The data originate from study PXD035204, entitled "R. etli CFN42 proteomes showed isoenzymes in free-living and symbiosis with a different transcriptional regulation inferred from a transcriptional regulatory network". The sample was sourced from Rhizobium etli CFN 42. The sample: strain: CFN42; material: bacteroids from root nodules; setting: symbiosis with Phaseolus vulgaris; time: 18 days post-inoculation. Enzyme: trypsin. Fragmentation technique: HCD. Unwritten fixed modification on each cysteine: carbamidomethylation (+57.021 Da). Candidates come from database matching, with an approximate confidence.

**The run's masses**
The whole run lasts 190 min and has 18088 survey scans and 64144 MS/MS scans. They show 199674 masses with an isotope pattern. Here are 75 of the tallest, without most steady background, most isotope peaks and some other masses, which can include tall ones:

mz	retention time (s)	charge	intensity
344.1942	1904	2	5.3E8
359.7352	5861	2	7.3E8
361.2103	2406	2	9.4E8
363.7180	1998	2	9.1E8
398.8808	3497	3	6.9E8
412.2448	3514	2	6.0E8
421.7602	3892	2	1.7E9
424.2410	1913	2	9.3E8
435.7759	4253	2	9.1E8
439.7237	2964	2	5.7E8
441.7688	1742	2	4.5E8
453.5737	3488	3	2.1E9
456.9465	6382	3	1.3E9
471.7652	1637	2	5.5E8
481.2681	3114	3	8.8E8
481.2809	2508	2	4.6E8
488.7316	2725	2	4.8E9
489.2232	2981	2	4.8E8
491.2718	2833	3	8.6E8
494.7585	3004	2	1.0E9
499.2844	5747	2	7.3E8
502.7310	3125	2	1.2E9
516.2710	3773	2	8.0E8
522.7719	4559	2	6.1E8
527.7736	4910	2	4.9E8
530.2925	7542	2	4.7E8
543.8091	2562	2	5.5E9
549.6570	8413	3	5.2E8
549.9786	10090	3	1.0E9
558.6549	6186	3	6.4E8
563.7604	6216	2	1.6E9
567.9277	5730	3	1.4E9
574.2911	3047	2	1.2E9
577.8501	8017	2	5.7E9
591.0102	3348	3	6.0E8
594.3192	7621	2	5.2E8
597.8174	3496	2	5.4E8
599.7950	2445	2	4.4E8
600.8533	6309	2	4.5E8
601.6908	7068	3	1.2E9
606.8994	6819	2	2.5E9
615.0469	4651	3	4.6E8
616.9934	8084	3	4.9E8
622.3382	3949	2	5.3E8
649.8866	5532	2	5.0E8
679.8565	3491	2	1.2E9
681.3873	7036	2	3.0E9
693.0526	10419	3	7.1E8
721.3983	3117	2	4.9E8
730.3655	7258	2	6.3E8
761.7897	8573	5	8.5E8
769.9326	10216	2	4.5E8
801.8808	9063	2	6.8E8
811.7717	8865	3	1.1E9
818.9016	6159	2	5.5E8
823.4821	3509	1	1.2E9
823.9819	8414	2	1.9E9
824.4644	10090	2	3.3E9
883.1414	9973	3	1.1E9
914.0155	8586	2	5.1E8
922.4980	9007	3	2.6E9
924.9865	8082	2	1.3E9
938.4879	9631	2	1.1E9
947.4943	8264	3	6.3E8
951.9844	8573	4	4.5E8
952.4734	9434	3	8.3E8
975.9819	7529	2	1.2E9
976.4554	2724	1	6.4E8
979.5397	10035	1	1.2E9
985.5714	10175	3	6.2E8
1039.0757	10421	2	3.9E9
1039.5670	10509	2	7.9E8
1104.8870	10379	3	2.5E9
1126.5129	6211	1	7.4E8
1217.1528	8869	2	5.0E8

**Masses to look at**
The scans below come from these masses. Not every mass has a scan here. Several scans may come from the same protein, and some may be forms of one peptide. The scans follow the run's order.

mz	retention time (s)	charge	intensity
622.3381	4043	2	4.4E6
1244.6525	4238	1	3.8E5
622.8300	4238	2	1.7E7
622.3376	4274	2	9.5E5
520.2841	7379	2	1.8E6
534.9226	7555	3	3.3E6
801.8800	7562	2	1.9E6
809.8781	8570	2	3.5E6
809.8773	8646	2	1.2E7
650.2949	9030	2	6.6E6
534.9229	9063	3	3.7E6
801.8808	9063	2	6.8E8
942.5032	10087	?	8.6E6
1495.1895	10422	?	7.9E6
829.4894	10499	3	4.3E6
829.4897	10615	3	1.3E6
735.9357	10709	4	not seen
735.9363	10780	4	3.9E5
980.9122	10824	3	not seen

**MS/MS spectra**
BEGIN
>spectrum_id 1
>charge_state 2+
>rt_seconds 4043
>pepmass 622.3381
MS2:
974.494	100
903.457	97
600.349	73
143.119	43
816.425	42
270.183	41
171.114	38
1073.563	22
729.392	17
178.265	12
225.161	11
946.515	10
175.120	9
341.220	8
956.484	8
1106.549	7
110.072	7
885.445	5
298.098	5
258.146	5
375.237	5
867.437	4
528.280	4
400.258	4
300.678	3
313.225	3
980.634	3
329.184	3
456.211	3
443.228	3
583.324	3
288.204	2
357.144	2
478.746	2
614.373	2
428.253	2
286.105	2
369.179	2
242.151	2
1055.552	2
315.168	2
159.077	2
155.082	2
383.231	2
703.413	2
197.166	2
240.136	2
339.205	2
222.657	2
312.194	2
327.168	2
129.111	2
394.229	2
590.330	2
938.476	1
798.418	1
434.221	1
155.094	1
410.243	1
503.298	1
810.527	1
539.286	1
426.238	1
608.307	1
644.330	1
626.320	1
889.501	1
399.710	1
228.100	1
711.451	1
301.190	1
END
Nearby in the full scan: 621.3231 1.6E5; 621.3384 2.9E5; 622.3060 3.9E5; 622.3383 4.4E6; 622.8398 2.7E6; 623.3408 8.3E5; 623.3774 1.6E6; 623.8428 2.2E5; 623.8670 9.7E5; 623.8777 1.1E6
Assignment: GIVASSEPQSLR
Est. probability: 99%
What each peak is: a2 at 143.119 | internal AS at 159.077 | b2 at 171.114 | y1 at 175.120 | internal VAS-H2O at 240.136 | internal VAS at 258.146 | b3 at 270.183 | y2 at 288.204 | a4 at 313.225 | internal QSL at 329.184 | b4 at 341.220 | y3 at 375.237 | y7-H2O(2+) at 399.710 | a5 at 400.258 | b5-H2O at 410.243 | internal PQSL at 426.238 | b5 at 428.253 | y8-H2O(2+) at 443.228 | y9-H2O(2+) at 478.746 | y4 at 503.298 | y10-H2O(2+) at 528.280 | y5-NH3 at 583.324 | y5 at 600.349 | b7-H2O at 626.320 | b7 at 644.330 | y6 at 729.392 | y7-H2O at 798.418 | y7 at 816.425 | y8-H2O at 885.445 | y8 at 903.457 | y9 at 974.494 | y10-H2O at 1055.552 | y10 at 1073.563

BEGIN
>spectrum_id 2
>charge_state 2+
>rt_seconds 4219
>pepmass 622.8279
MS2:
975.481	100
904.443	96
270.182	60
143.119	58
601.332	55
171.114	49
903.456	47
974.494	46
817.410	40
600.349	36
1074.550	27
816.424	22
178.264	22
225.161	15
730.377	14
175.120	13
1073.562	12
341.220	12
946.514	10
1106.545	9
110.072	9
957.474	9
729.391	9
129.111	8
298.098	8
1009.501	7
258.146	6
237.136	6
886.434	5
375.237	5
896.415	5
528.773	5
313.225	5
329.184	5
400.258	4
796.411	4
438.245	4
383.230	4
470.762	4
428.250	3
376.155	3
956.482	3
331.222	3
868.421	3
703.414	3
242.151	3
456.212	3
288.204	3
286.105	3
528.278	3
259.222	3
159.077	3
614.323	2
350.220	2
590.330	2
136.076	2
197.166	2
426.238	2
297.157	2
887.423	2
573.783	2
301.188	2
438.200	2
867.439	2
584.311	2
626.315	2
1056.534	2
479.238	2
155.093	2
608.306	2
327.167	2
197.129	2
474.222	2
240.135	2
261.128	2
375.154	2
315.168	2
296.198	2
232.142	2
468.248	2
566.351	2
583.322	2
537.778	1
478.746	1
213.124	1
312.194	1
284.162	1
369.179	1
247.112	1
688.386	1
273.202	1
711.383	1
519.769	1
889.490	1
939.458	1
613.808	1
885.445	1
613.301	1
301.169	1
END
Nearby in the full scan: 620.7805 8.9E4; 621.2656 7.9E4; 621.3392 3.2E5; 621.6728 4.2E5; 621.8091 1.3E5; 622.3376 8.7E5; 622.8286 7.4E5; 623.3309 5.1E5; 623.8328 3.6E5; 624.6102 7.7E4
Against scan 1, this peptide measures about 0.98 Da heavier. The peaks in common include scan 1's b2, b3, b4, b5, y1, y2 and y3. Moved by the same mass: scan 1's y5 to 601.332, y6 to 730.377, y7 to 817.410, y8 to 904.443, y9 to 975.481.
Assignment: GIVASSEPQ(+0.98)SLR
Est. probability: 95%
What each peak is: a2 at 143.119 | internal AS at 159.077 | b2 at 171.114 | y1 at 175.120 | internal VAS-H2O at 240.135 | internal VAS at 258.146 | b3 at 270.182 | y2 at 288.204 | a4 at 313.225 | b4 at 341.220 | internal ASSE at 375.154 | y3 at 375.237 | a5 at 400.258 | b5 at 428.250 | y9-H2O(2+) at 479.238 | y10-H2O(2+) at 528.773 | y10(2+) at 537.778 | y5-H2O at 583.322 | y5-NH3 at 584.311 | y5 at 601.332 | precursor-NH3(2+) at 614.323 | b7-H2O at 626.315 | y6 at 730.377 | y7 at 817.410 | y8-H2O at 886.434 | y8-NH3 at 887.423 | y8 at 904.443 | y9-H2O at 957.474 | y9 at 975.481 | y10-H2O at 1056.534 | y10 at 1074.550

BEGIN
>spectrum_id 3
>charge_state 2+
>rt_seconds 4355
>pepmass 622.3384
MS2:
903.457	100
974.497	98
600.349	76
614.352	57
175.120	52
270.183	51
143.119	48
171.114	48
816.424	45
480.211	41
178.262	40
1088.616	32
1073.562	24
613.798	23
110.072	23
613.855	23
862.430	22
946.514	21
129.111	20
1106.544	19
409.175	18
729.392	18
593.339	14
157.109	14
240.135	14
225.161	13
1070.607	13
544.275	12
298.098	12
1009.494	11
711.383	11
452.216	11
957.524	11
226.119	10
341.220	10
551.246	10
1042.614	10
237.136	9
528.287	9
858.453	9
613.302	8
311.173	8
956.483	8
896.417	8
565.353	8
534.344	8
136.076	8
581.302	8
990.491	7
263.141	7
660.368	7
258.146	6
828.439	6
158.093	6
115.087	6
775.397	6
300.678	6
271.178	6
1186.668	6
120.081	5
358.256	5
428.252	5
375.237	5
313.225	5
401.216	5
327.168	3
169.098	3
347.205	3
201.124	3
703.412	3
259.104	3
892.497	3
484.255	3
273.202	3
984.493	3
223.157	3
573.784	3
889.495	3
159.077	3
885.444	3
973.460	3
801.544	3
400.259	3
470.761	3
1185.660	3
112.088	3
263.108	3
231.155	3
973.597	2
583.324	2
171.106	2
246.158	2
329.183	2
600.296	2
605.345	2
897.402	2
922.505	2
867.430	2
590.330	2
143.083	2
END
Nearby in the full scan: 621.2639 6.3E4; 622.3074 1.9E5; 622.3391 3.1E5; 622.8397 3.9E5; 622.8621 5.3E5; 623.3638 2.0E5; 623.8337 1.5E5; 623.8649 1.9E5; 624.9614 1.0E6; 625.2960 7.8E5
The same precursor as scan 1, but 5 min later. Shared peaks include scan 1's y1, y3, y5, y6, y7, y8, y9 and y10.
Assignment: GIVASSEPQSLR
Est. probability: 99%
What each peak is: immonium R-NH3 at 112.088 | a2 at 143.119 | y1-H2O at 157.109 | y1-NH3 at 158.093 | internal AS at 159.077 | b2 at 171.114 | y1 at 175.120 | internal SL at 201.124 | internal PQ at 226.119 | internal VAS-H2O at 240.135 | internal VAS at 258.146 | b3 at 270.183 | y2-NH3 at 271.178 | internal QSL-H2O at 311.173 | a4 at 313.225 | internal QSL at 329.183 | b4 at 341.220 | y3 at 375.237 | a5 at 400.259 | b5 at 428.252 | y5-NH3 at 583.324 | y5 at 600.349 | y6-H2O at 711.383 | y6 at 729.392 | y7 at 816.424 | y8-H2O at 885.444 | y8 at 903.457 | y9 at 974.497 | y10 at 1073.562
Probable co-eluting peptide: RPVAGTEFVIR, 2+, precursor 622.86. Ions: y4 at 534.344 | b8 at 858.453 | y8 at 892.497 | b9 at 957.524 | b10 at 1070.607 | y10 at 1088.616

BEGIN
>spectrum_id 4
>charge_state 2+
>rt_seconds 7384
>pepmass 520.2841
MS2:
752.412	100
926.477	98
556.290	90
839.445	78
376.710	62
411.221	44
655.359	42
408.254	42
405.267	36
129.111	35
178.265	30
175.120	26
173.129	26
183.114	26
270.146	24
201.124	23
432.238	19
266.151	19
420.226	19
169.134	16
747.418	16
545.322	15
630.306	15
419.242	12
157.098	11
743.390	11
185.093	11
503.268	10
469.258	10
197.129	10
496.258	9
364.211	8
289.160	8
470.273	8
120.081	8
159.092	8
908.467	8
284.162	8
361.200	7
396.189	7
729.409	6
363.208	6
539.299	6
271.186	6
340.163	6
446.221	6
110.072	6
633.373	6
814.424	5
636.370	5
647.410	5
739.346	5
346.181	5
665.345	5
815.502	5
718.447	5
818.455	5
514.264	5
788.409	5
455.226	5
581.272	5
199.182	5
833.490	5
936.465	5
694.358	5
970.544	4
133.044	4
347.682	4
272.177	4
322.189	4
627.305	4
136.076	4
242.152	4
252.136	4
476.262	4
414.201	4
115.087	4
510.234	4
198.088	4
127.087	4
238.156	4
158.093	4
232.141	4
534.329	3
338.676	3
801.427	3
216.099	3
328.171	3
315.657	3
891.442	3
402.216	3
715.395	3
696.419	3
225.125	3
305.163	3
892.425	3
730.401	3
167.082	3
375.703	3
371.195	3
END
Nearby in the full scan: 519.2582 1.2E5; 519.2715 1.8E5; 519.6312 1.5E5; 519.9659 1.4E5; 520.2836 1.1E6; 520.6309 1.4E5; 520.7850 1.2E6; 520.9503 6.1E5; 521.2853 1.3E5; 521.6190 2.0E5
Assignment: ISSPVSFFR
Est. probability: 99%
What each peak is: immonium F at 120.081 | internal SP-CO at 157.098 | y1-NH3 at 158.093 | internal SP-H2O at 167.082 | internal PV-CO at 169.134 | a2 at 173.129 | y1 at 175.120 | b2-H2O at 183.114 | internal SP at 185.093 | internal PV at 197.129 | b2 at 201.124 | internal SPV-H2O at 266.151 | b3-H2O at 270.146 | internal SPV at 284.162 | y2-NH3 at 305.163 | y2 at 322.189 | internal SSPV at 371.195 | y6(2+) at 376.710 | y7-H2O(2+) at 411.221 | y7(2+) at 420.226 | y8-NH3(2+) at 455.226 | y3 at 469.258 | y4 at 556.290 | y5 at 655.359 | y6 at 752.412 | y7 at 839.445 | y8-H2O at 908.467 | y8 at 926.477

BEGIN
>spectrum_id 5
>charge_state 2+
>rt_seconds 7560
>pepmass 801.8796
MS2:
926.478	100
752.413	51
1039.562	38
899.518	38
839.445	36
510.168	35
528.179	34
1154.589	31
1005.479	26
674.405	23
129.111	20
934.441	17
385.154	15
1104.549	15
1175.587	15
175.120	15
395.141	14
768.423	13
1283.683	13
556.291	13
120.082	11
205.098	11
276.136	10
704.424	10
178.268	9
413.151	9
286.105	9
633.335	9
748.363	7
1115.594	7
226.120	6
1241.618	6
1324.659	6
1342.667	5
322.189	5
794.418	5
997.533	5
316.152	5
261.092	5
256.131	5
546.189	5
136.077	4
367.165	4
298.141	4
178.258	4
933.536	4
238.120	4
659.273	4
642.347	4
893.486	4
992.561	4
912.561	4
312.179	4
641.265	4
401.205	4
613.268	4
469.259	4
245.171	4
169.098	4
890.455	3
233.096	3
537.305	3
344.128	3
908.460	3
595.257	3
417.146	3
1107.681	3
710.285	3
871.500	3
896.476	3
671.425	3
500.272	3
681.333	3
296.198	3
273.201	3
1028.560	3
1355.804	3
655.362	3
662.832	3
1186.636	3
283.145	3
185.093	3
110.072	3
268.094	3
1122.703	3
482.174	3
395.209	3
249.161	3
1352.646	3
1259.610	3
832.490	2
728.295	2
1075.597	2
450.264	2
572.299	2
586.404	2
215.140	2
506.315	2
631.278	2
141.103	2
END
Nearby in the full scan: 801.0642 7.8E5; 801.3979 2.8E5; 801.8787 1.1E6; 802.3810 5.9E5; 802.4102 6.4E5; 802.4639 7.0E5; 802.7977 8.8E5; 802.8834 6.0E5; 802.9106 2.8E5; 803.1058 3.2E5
Compared with scan 4, the neutral mass is about 563.19 Da heavier. Shared peaks include scan 4's y1, y2, y3, y4, y5, y6, y7 and y8.
Assignment: EMTSDISSPVSFFR
Est. probability: 99%
What each peak is: immonium F at 120.082 | y1 at 175.120 | a2 at 233.096 | b2 at 261.092 | internal SDI-H2O at 298.141 | internal SDI at 316.152 | y2 at 322.189 | b3-H2O at 344.128 | y3 at 469.259 | b5-H2O at 546.189 | y4 at 556.291 | y5 at 655.362 | b6-H2O at 659.273 | y12-H2O(2+) at 662.832 | y6 at 752.413 | y7 at 839.445 | y8-H2O at 908.460 | y8 at 926.478 | y9 at 1039.562 | y10 at 1154.589 | y11 at 1241.618 | y12-H2O at 1324.659 | y12 at 1342.667

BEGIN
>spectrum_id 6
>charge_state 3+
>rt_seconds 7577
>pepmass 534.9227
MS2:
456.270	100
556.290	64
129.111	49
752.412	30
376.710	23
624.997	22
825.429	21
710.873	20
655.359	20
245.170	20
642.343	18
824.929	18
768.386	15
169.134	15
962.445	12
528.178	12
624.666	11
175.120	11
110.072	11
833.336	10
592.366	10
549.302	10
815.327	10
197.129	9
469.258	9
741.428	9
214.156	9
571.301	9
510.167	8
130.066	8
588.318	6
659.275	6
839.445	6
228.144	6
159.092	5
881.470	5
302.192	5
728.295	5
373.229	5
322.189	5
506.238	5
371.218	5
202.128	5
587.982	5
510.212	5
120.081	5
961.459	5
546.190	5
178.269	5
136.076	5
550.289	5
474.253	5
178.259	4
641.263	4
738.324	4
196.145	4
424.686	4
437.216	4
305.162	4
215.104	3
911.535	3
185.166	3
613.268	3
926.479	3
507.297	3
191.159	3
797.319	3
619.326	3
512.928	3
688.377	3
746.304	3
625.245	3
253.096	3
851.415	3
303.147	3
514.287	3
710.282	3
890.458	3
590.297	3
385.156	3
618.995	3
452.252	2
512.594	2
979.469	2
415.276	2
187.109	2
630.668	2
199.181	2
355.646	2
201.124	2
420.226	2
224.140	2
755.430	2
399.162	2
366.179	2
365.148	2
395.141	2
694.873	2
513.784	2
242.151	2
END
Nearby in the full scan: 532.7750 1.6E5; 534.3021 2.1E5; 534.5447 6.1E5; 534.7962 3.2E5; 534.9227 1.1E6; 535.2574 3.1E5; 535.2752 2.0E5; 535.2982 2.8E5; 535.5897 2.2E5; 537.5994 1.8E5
Same neutral mass as scan 5, at another charge and at about the same time. Recurring here: scan 5's y1, y2, y3, y4, y5, y6, y7 and y8.
Assignment: EMTSDISSPVSFFR
Est. probability: 99%
What each peak is: immonium F at 120.081 | y1 at 175.120 | y2-NH3 at 305.162 | y2 at 322.189 | y6(2+) at 376.710 | y7(2+) at 420.226 | y3 at 469.258 | b5-H2O at 546.190 | y4 at 556.290 | y5 at 655.359 | b6-H2O at 659.275 | b7-H2O at 746.304 | y6 at 752.412 | b8-H2O at 833.336 | y7 at 839.445 | y8 at 926.479

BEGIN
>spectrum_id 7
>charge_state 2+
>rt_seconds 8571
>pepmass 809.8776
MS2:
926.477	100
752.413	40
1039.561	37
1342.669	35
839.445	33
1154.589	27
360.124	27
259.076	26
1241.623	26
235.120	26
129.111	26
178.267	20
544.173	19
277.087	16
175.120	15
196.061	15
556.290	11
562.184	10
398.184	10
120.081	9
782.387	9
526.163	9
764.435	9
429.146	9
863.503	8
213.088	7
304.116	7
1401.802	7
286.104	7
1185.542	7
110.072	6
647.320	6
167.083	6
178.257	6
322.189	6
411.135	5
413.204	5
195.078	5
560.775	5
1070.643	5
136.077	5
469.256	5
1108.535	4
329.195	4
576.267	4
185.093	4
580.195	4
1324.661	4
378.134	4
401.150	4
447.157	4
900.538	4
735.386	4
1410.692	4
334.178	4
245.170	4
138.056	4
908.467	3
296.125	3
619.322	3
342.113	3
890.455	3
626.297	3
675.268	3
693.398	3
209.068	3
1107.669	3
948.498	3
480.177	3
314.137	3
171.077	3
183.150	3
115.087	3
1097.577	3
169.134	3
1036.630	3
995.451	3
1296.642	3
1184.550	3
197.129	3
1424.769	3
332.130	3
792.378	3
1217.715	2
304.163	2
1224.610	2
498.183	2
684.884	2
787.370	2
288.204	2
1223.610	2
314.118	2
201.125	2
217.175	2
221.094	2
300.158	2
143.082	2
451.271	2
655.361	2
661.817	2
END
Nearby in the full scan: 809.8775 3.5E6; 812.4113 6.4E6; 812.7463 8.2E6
Relative to scan 6, the neutral mass is about 15.99 Da heavier. Shared peaks include scan 6's y1, y2, y3, y4, y5, y6, y7 and y8.
Assignment: EM(+15.99)TSDISSPVSFFR
Est. probability: 99%
What each peak is: immonium F at 120.081 | internal SP-H2O at 167.083 | internal PV-CO at 169.134 | y1 at 175.120 | internal SP at 185.093 | internal PV at 197.129 | internal IS at 201.125 | b2-CH4SO at 213.088 | b2-H2O at 259.076 | b2 at 277.087 | internal TSD-H2O at 286.104 | internal TSD at 304.116 | b3-CH4SO at 314.137 | y2 at 322.189 | internal VSF at 334.178 | b3-H2O at 360.124 | b3 at 378.134 | b4-H2O at 447.157 | y3 at 469.256 | y4 at 556.290 | b5-H2O at 562.184 | b5 at 580.195 | y5 at 655.361 | b6-H2O at 675.268 | y6-NH3 at 735.386 | y6 at 752.413 | y7 at 839.445 | y8-H2O at 908.467 | y8 at 926.477 | y9 at 1039.561 | y10 at 1154.589 | y11-H2O at 1223.610 | y11-H2O 13C at 1224.610 | y11 at 1241.623 | y12-H2O at 1324.661 | y12 at 1342.669

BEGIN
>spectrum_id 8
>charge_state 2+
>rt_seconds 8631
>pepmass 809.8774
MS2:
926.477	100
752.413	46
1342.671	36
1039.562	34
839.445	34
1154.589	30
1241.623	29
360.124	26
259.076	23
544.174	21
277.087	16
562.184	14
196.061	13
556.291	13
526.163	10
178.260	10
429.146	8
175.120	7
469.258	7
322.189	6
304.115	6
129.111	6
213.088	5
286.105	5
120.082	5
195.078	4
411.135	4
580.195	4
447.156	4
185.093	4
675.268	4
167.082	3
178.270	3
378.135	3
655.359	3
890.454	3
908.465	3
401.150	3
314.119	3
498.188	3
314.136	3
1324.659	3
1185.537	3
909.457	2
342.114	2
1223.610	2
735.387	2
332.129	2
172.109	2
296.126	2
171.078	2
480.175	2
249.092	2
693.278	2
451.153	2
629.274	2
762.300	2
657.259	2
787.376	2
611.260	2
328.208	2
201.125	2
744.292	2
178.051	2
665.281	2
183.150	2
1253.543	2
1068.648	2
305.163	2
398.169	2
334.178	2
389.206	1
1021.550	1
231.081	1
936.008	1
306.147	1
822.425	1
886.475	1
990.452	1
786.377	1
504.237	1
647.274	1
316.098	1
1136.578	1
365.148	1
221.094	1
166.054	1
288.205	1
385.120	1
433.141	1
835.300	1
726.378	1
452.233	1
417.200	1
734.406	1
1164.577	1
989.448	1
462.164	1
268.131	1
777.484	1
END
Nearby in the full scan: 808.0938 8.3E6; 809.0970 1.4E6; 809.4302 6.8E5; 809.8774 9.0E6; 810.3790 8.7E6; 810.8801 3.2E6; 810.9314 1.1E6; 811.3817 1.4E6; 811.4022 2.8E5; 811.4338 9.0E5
The same precursor as scan 7. Shared peaks include scan 7's y5, y6, y7, y8, y9, y10, y11 and y12.
Assignment: EM(+15.99)TSDISSPVSFFR
Est. probability: 99%
What each peak is: immonium F at 120.082 | internal SP-H2O at 167.082 | y1 at 175.120 | internal SP at 185.093 | internal IS at 201.125 | b2-CH4SO at 213.088 | a2 at 249.092 | b2-H2O at 259.076 | b2 at 277.087 | internal TSD-H2O at 286.105 | internal TSD at 304.115 | y2-NH3 at 305.163 | b3-CH4SO at 314.136 | y2 at 322.189 | internal VSF at 334.178 | b3-H2O at 360.124 | b3 at 378.135 | internal TSDI at 417.200 | b4-H2O at 447.156 | internal M(+15.99)TSD at 451.153 | y3-NH3 at 452.233 | y3 at 469.258 | y4 at 556.291 | b5-H2O at 562.184 | b5 at 580.195 | y5 at 655.359 | a6 at 665.281 | b6-H2O at 675.268 | b6 at 693.278 | y6-H2O at 734.406 | y6-NH3 at 735.387 | y6 at 752.413 | b7-H2O at 762.300 | y7-NH3 at 822.425 | y7 at 839.445 | y8-H2O at 908.465 | y8-NH3 at 909.457 | y8 at 926.477 | y9-H2O at 1021.550 | y9 at 1039.562 | y10-H2O at 1136.578 | y10 at 1154.589 | y11-H2O at 1223.610 | y11 at 1241.623 | y12-H2O at 1324.659 | y12 at 1342.671

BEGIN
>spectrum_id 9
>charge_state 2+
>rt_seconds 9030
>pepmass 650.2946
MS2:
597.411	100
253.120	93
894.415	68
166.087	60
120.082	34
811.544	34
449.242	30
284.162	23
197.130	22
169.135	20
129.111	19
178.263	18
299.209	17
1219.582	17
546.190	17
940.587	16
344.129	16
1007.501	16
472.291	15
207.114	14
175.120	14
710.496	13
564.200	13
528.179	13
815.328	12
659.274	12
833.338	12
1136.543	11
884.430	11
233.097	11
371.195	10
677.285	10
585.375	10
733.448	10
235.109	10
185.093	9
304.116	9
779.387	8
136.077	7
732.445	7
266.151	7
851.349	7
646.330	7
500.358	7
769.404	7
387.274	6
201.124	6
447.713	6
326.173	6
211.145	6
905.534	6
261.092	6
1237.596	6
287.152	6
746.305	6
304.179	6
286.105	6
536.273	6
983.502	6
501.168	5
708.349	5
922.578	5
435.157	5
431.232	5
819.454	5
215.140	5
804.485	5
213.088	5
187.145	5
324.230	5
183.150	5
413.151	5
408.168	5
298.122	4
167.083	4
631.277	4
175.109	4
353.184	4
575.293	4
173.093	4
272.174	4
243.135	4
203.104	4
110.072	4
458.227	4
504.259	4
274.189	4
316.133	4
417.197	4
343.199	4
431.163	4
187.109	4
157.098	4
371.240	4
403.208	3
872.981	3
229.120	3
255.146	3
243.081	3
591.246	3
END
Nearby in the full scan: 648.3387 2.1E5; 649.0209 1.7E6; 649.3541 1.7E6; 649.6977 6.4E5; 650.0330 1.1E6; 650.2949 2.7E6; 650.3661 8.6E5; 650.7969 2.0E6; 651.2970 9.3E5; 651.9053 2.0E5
Compared with scan 5, the neutral mass is about 303.17 Da lighter. Shared peaks include scan 5's b2. Moved by the same mass: that scan's y3 to 166.087 (y1 here), y4 to 253.120 (y2 here), y6 to 449.242 (y4 here), y7 to 536.273 (y5 here).
Assignment: EMTSDISSPVSF
Est. probability: 99%
What each peak is: immonium F at 120.082 | y1 at 166.087 | a2 at 233.097 | y2-H2O at 235.109 | b2-H2O at 243.081 | y2 at 253.120 | b2 at 261.092 | internal SPV-H2O at 266.151 | internal SPV at 284.162 | internal TSD-H2O at 286.105 | internal TSD at 304.116 | b3-H2O at 344.129 | internal SSPV at 371.195 | internal TSDI at 417.197 | b4-H2O at 431.163 | y4-H2O at 431.232 | internal MTSD at 435.157 | y4 at 449.242 | y5 at 536.273 | b5-H2O at 546.190 | b5 at 564.200 | b6-H2O at 659.274 | b6 at 677.285 | b7-H2O at 746.305 | b8-H2O at 833.338 | b8 at 851.349

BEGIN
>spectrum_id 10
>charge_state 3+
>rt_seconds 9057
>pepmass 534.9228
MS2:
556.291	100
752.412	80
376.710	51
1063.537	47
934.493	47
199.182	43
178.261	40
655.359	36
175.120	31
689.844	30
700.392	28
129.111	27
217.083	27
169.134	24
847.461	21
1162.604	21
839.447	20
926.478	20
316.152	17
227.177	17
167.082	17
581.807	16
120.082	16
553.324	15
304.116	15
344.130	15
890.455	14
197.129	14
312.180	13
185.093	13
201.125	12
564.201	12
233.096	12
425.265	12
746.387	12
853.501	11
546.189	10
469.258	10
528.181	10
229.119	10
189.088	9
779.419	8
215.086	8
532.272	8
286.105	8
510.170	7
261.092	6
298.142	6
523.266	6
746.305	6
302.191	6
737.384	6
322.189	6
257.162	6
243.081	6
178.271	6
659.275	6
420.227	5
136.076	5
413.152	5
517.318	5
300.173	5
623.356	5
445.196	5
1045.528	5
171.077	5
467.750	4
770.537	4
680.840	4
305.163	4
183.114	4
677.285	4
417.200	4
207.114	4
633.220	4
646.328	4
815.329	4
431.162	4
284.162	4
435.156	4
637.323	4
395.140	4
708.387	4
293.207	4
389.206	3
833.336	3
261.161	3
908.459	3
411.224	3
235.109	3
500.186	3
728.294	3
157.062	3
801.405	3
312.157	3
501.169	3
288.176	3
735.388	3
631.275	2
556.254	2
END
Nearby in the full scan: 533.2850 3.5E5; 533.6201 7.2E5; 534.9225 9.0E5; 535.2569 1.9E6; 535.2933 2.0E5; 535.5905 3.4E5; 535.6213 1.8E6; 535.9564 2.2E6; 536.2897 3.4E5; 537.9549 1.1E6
Same precursor as scan 6, but 25 min later. Recurring here: that scan's y3, y4, y5, y6, y6(2+), y7, y7(2+) and y8.
Assignment: EMTSDISSPVSFFR
Est. probability: 99%
What each peak is: immonium F at 120.082 | y1 at 175.120 | a2 at 233.096 | b2-H2O at 243.081 | b2 at 261.092 | internal SPV at 284.162 | internal TSD-H2O at 286.105 | internal SDI-H2O at 298.142 | internal TSD at 304.116 | y2-NH3 at 305.163 | internal SDI at 316.152 | y2 at 322.189 | b3-H2O at 344.130 | y6(2+) at 376.710 | y7-H2O(2+) at 411.224 | internal TSDI at 417.200 | y7(2+) at 420.227 | b4-H2O at 431.162 | internal MTSD at 435.156 | y3 at 469.258 | b5-H2O at 546.189 | y4 at 556.291 | b5 at 564.201 | y5 at 655.359 | b6-H2O at 659.275 | b6 at 677.285 | y6-NH3 at 735.388 | b7-H2O at 746.305 | y6 at 752.412 | b8-H2O at 833.336 | y7 at 839.447 | y8-H2O at 908.459 | y8 at 926.478
Probable co-eluting peptide: ILSEVESFFQIHR, 3+, precursor 535.62. Ions: b2 at 227.177 | y2 at 312.180 | y3 at 425.265 | y4 at 553.324 | y5 at 700.392 | y6 at 847.461 | y7 at 934.493 | y8 at 1063.537 | y9 at 1162.604

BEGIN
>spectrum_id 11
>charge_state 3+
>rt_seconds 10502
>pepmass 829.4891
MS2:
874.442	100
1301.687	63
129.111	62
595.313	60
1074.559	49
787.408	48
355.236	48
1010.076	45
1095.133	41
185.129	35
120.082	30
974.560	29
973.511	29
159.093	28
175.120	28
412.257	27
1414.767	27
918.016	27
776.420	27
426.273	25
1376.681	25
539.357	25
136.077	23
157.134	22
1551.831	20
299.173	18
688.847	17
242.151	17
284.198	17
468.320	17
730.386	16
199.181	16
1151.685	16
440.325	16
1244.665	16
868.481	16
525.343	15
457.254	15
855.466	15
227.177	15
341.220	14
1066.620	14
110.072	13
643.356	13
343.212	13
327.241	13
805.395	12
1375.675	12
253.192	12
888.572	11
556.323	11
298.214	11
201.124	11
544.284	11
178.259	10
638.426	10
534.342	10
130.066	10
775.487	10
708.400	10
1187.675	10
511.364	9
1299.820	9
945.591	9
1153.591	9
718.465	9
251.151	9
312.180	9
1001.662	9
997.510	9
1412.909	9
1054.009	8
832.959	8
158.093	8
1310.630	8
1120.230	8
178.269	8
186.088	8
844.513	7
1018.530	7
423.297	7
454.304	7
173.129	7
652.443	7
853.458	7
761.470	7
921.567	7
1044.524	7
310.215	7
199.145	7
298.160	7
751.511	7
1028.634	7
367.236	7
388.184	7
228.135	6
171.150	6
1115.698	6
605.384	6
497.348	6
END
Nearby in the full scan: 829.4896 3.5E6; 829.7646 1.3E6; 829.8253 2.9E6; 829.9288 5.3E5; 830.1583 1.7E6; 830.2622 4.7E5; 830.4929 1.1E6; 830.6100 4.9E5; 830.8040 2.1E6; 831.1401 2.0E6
Assignment: LAIGLALVAIHLGGITVSGSSVNPAR
Est. probability: 99%
What each peak is: immonium H at 110.072 | a2 at 157.134 | y1-NH3 at 158.093 | internal TV-CO at 173.129 | y1 at 175.120 | b2 at 185.129 | internal TV at 201.124 | internal LGG at 228.135 | internal AIG at 242.151 | internal IH at 251.151 | internal IGL at 284.198 | b3 at 298.214 | a4 at 327.241 | internal LGGI at 341.220 | y3 at 343.212 | b4 at 355.236 | internal SSVN at 388.184 | a5 at 440.325 | y4 at 457.254 | b5 at 468.320 | a6 at 511.364 | b6 at 539.357 | y5 at 556.323 | y6 at 643.356 | b7 at 652.443 | y7 at 730.386 | b8 at 751.511 | y16(2+) at 776.420 | y8 at 787.408 | y17(2+) at 832.959 | y18(2+) at 868.481 | y9 at 874.442 | y19(2+) at 918.016 | y10 at 973.511 | y20(2+) at 974.560 | y21(2+) at 1010.076 | y22(2+) at 1066.620 | y11 at 1074.559 | y23(2+) at 1095.133 | y13 at 1244.665 | b14 at 1299.820 | y14 at 1301.687 | b15 at 1412.909 | y15 at 1414.767 | y16 at 1551.831

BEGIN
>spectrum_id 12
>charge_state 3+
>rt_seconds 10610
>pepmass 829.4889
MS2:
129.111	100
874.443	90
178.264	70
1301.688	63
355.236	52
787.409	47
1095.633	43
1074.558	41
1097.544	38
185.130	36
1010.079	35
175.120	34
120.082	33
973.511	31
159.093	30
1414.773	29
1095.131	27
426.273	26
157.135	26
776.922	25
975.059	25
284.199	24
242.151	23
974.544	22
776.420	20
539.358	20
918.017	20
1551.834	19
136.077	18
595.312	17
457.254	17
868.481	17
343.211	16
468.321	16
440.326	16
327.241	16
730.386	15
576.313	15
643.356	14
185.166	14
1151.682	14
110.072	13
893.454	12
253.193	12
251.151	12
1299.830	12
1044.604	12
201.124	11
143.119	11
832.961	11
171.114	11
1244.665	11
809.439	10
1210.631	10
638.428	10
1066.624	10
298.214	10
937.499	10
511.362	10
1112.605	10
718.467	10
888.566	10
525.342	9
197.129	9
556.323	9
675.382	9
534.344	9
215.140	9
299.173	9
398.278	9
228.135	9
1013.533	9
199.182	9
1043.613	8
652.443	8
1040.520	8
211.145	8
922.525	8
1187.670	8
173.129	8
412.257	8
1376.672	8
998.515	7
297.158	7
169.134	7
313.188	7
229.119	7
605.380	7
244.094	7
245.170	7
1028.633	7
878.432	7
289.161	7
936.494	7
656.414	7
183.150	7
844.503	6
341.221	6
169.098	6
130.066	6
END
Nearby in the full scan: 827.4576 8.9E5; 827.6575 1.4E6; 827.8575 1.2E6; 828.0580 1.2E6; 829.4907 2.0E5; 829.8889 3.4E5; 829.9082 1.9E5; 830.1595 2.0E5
Same precursor as scan 11, but 2 min later. Recurring here: that scan's y16, y16(2+), y17(2+), y18(2+), y19(2+), y21(2+), y22(2+) and y23(2+).
Assignment: LAIGLALVAIHLGGITVSGSSVNPAR
Est. probability: 99%
What each peak is: immonium H at 110.072 | internal IG-CO at 143.119 | a2 at 157.135 | internal PA at 169.098 | internal IG at 171.114 | internal TV-CO at 173.129 | y1 at 175.120 | b2 at 185.130 | internal IT-H2O at 197.129 | internal TV at 201.124 | internal IT at 215.140 | internal LGG at 228.135 | internal AIG at 242.151 | internal IH at 251.151 | internal IGL at 284.199 | b3 at 298.214 | a4 at 327.241 | internal LGGI at 341.221 | y3 at 343.211 | b4 at 355.236 | a5 at 440.326 | y4 at 457.254 | b5 at 468.321 | a6 at 511.362 | b6 at 539.358 | y5 at 556.323 | y6 at 643.356 | b7 at 652.443 | y7 at 730.386 | y16(2+) at 776.420 | y16(2+) 13C at 776.922 | y8 at 787.409 | y17(2+) at 832.961 | y18(2+) at 868.481 | y9 at 874.443 | y19(2+) at 918.017 | y10 at 973.511 | y21(2+) at 1010.079 | y22(2+) at 1066.624 | y11 at 1074.558 | y23(2+) at 1095.131 | y23(2+) 13C at 1095.633 | y24(2+) at 1151.682 | y13 at 1244.665 | b14 at 1299.830 | y14 at 1301.688 | y15 at 1414.773 | y16 at 1551.834

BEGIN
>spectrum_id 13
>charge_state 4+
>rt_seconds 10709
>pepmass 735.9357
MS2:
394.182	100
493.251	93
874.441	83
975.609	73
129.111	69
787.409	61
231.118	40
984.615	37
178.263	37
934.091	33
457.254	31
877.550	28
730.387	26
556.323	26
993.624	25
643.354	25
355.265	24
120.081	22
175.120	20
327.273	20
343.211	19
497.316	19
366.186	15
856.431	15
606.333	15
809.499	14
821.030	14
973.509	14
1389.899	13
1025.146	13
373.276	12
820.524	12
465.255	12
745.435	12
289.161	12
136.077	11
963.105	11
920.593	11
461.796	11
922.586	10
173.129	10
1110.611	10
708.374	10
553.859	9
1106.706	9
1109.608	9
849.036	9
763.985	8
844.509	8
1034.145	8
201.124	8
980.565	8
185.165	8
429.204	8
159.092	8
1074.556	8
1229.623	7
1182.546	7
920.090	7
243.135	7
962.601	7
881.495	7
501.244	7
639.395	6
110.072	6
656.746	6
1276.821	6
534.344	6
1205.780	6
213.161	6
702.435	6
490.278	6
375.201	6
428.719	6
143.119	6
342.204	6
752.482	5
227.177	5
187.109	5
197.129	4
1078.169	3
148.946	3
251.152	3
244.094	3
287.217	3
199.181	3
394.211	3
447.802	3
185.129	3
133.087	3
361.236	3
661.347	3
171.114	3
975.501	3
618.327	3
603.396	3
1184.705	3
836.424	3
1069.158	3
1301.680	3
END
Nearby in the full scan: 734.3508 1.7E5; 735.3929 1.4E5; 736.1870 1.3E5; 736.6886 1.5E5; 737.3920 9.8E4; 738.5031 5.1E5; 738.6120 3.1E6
Against scan 11, the neutral mass is about 454.27 Da heavier. The peaks in common include scan 11's y5, y6, y7, y8, y9, y10, y11 and y14. Shifted by that mass: that scan's b2 to 639.395 (b7 here), b3 to 752.482 (b8 here), b4 to 809.499 (b9 here), b5 to 922.586 (b10 here), b6 to 993.624 (b11 here).
Assignment: GAVARLAIGLALVAIHLGGITVSGSSVNPAR
Est. probability: 99%
What each peak is: immonium H at 110.072 | internal AV-CO at 143.119 | internal AV at 171.114 | internal TV-CO at 173.129 | y1 at 175.120 | internal LA at 185.129 | internal LV-CO at 185.165 | internal VS at 187.109 | internal TV at 201.124 | internal LV at 213.161 | internal IH at 251.152 | y3 at 343.211 | y8(2+) at 394.211 | y9-H2O(2+) at 428.719 | y4 at 457.254 | b10(2+) at 461.796 | b11(2+) at 497.316 | b12(2+) at 553.859 | y5 at 556.323 | b13(2+) at 603.396 | b7 at 639.395 | y6 at 643.354 | b21(3+) at 656.746 | y7 at 730.387 | b8 at 752.482 | b16(2+) at 763.985 | y8 at 787.409 | b9 at 809.499 | b17(2+) at 820.524 | b17(2+) 13C at 821.030 | b18(2+) at 849.036 | y9-H2O at 856.431 | y9 at 874.441 | b19(2+) at 877.550 | b10 at 922.586 | b20(2+) at 934.091 | y10 at 973.509 | b11-H2O at 975.609 | b21(2+) at 984.615 | b11 at 993.624 | b22-H2O(2+) at 1025.146 | b22(2+) at 1034.145 | b23-NH3(2+) at 1069.158 | y11 at 1074.556 | b12 at 1106.706 | b26-NH3(2+) at 1184.705 | b13 at 1205.780 | b14 at 1276.821 | y14 at 1301.680 | b15 at 1389.899

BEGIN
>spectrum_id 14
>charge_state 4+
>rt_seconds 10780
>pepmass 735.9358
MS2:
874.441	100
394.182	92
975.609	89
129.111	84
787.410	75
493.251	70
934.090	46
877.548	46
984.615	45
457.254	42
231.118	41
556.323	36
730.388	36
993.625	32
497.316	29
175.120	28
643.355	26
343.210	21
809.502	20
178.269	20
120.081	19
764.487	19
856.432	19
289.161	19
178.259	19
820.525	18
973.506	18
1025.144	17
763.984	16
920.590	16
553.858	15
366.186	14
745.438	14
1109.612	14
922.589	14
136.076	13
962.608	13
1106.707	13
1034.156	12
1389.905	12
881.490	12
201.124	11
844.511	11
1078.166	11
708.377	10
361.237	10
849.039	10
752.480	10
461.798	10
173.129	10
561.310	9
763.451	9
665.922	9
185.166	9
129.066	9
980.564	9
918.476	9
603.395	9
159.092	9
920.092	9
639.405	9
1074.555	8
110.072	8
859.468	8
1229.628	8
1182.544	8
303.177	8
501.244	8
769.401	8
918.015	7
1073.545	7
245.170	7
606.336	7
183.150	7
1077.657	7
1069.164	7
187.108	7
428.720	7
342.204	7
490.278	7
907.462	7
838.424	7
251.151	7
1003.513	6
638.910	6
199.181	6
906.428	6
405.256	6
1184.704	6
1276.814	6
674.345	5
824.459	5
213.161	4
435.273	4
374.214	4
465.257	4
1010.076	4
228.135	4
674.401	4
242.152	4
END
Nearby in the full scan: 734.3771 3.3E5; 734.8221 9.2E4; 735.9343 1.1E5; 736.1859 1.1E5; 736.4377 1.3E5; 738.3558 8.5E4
Same precursor as scan 13. Recurring here: that scan's y4, y5, y6, y7, y8, y9, y10 and y11.
Assignment: GAVARLAIGLALVAIHLGGITVSGSSVNPAR
Est. probability: 99%
What each peak is: immonium H at 110.072 | b2 at 129.066 | internal TV-CO at 173.129 | y1 at 175.120 | internal LV-CO at 185.166 | internal VS at 187.108 | internal TV at 201.124 | internal LV at 213.161 | b3 at 228.135 | internal AVA at 242.152 | internal IH at 251.151 | y3 at 343.210 | b9(2+) at 405.256 | y9-H2O(2+) at 428.720 | internal AIHL at 435.273 | y4 at 457.254 | b10(2+) at 461.798 | b11(2+) at 497.316 | b12(2+) at 553.858 | y5 at 556.323 | b13(2+) at 603.395 | b14(2+) at 638.910 | y6 at 643.355 | y7 at 730.388 | b8 at 752.480 | b16(2+) at 763.984 | b16(2+) 13C at 764.487 | y8-H2O at 769.401 | y8 at 787.410 | b9 at 809.502 | b17(2+) at 820.525 | b18(2+) at 849.039 | y9-H2O at 856.432 | y18-H2O(2+) at 859.468 | y9 at 874.441 | b19(2+) at 877.548 | y19(2+) at 918.015 | b10 at 922.589 | b20(2+) at 934.090 | y10 at 973.506 | b11-H2O at 975.609 | b21(2+) at 984.615 | b11 at 993.625 | y21(2+) at 1010.076 | b22-H2O(2+) at 1025.144 | b22(2+) at 1034.156 | y11 at 1074.555 | b23(2+) at 1077.657 | b23(2+) 13C at 1078.166 | b12 at 1106.707 | b26-NH3(2+) at 1184.704 | b14 at 1276.814 | b15 at 1389.905

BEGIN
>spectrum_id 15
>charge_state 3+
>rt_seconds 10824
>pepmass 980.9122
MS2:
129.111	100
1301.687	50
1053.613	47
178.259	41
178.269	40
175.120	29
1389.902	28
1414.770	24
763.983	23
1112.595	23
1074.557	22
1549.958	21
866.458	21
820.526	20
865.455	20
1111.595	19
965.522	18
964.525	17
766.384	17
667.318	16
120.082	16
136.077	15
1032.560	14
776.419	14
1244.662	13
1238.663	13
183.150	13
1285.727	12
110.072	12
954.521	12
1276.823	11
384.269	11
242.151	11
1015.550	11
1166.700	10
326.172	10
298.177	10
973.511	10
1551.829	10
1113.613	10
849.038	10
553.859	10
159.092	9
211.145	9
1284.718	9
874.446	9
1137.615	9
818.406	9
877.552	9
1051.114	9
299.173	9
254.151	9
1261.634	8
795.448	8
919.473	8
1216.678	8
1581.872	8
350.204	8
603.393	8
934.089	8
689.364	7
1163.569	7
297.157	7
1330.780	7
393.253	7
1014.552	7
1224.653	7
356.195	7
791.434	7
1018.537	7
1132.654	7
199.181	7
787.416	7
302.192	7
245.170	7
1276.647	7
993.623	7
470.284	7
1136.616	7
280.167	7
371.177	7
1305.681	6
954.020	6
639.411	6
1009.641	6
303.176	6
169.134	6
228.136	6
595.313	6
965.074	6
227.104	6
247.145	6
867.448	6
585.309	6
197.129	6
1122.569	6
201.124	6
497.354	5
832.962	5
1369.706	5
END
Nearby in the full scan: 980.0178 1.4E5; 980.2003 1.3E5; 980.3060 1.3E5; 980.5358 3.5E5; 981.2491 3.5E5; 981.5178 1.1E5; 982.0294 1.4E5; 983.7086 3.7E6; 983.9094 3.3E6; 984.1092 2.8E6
Same neutral mass as scan 14, in a different charge state. The peaks in common include that scan's b18(2+), b19(2+), b20(2+), y1, y8, y9, y10 and y11.
Assignment: GAVARLAIGLALVAIHLGGITVSGSSVNPAR
Est. probability: 99%
What each peak is: immonium H at 110.072 | y1 at 175.120 | b3 at 228.136 | internal AVA at 242.151 | b4 at 299.173 | b12(2+) at 553.859 | b13(2+) at 603.393 | b16(2+) at 763.983 | y16(2+) at 776.419 | y8 at 787.416 | b17(2+) at 820.526 | y17(2+) at 832.962 | b18(2+) at 849.038 | y9 at 874.446 | b19(2+) at 877.552 | b20(2+) at 934.089 | y10 at 973.511 | b11 at 993.623 | y11 at 1074.557 | y13 at 1244.662 | b14 at 1276.823 | y14 at 1301.687 | b15 at 1389.902 | y15 at 1414.770 | y16 at 1551.829

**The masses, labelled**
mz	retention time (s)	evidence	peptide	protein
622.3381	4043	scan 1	GIVASSEPQSLR	Probable water channel protein (Q8KKR9)
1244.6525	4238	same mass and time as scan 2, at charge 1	GIVASSEPQ(+0.98)SLR	Probable water channel protein (Q8KKR9)
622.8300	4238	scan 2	GIVASSEPQ(+0.98)SLR	Probable water channel protein (Q8KKR9)
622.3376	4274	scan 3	GIVASSEPQSLR	Probable water channel protein (Q8KKR9)
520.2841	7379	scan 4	ISSPVSFFR	Probable water channel protein (Q8KKR9)
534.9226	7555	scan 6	EMTSDISSPVSFFR	Probable water channel protein (Q8KKR9)
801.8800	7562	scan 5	EMTSDISSPVSFFR	Probable water channel protein (Q8KKR9)
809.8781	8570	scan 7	EM(+15.99)TSDISSPVSFFR	Probable water channel protein (Q8KKR9)
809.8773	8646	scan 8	EM(+15.99)TSDISSPVSFFR	Probable water channel protein (Q8KKR9)
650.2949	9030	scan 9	EMTSDISSPVSF	Probable water channel protein (Q8KKR9)
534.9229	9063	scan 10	EMTSDISSPVSFFR	Probable water channel protein (Q8KKR9)
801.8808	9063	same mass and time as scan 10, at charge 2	EMTSDISSPVSFFR	Probable water channel protein (Q8KKR9)
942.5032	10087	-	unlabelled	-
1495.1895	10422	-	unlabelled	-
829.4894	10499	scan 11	LAIGLALVAIHLGGITVSGSSVNPAR	Probable water channel protein (Q8KKR9)
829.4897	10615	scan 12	LAIGLALVAIHLGGITVSGSSVNPAR	Probable water channel protein (Q8KKR9)
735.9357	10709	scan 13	GAVARLAIGLALVAIHLGGITVSGSSVNPAR	Probable water channel protein (Q8KKR9)
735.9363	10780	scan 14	GAVARLAIGLALVAIHLGGITVSGSSVNPAR	Probable water channel protein (Q8KKR9)
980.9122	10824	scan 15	GAVARLAIGLALVAIHLGGITVSGSSVNPAR	Probable water channel protein (Q8KKR9)

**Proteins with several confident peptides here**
- Scans 1, 2, 3, 4, 5, 6, 7, 8, 9, 10, 11, 12, 13, 14 and 15: 6 peptides of Probable water channel protein (RHE_PD00339, Q8KKR9). These scans cover residues 148-178, 215-226 and 232-245 of its 257 residues.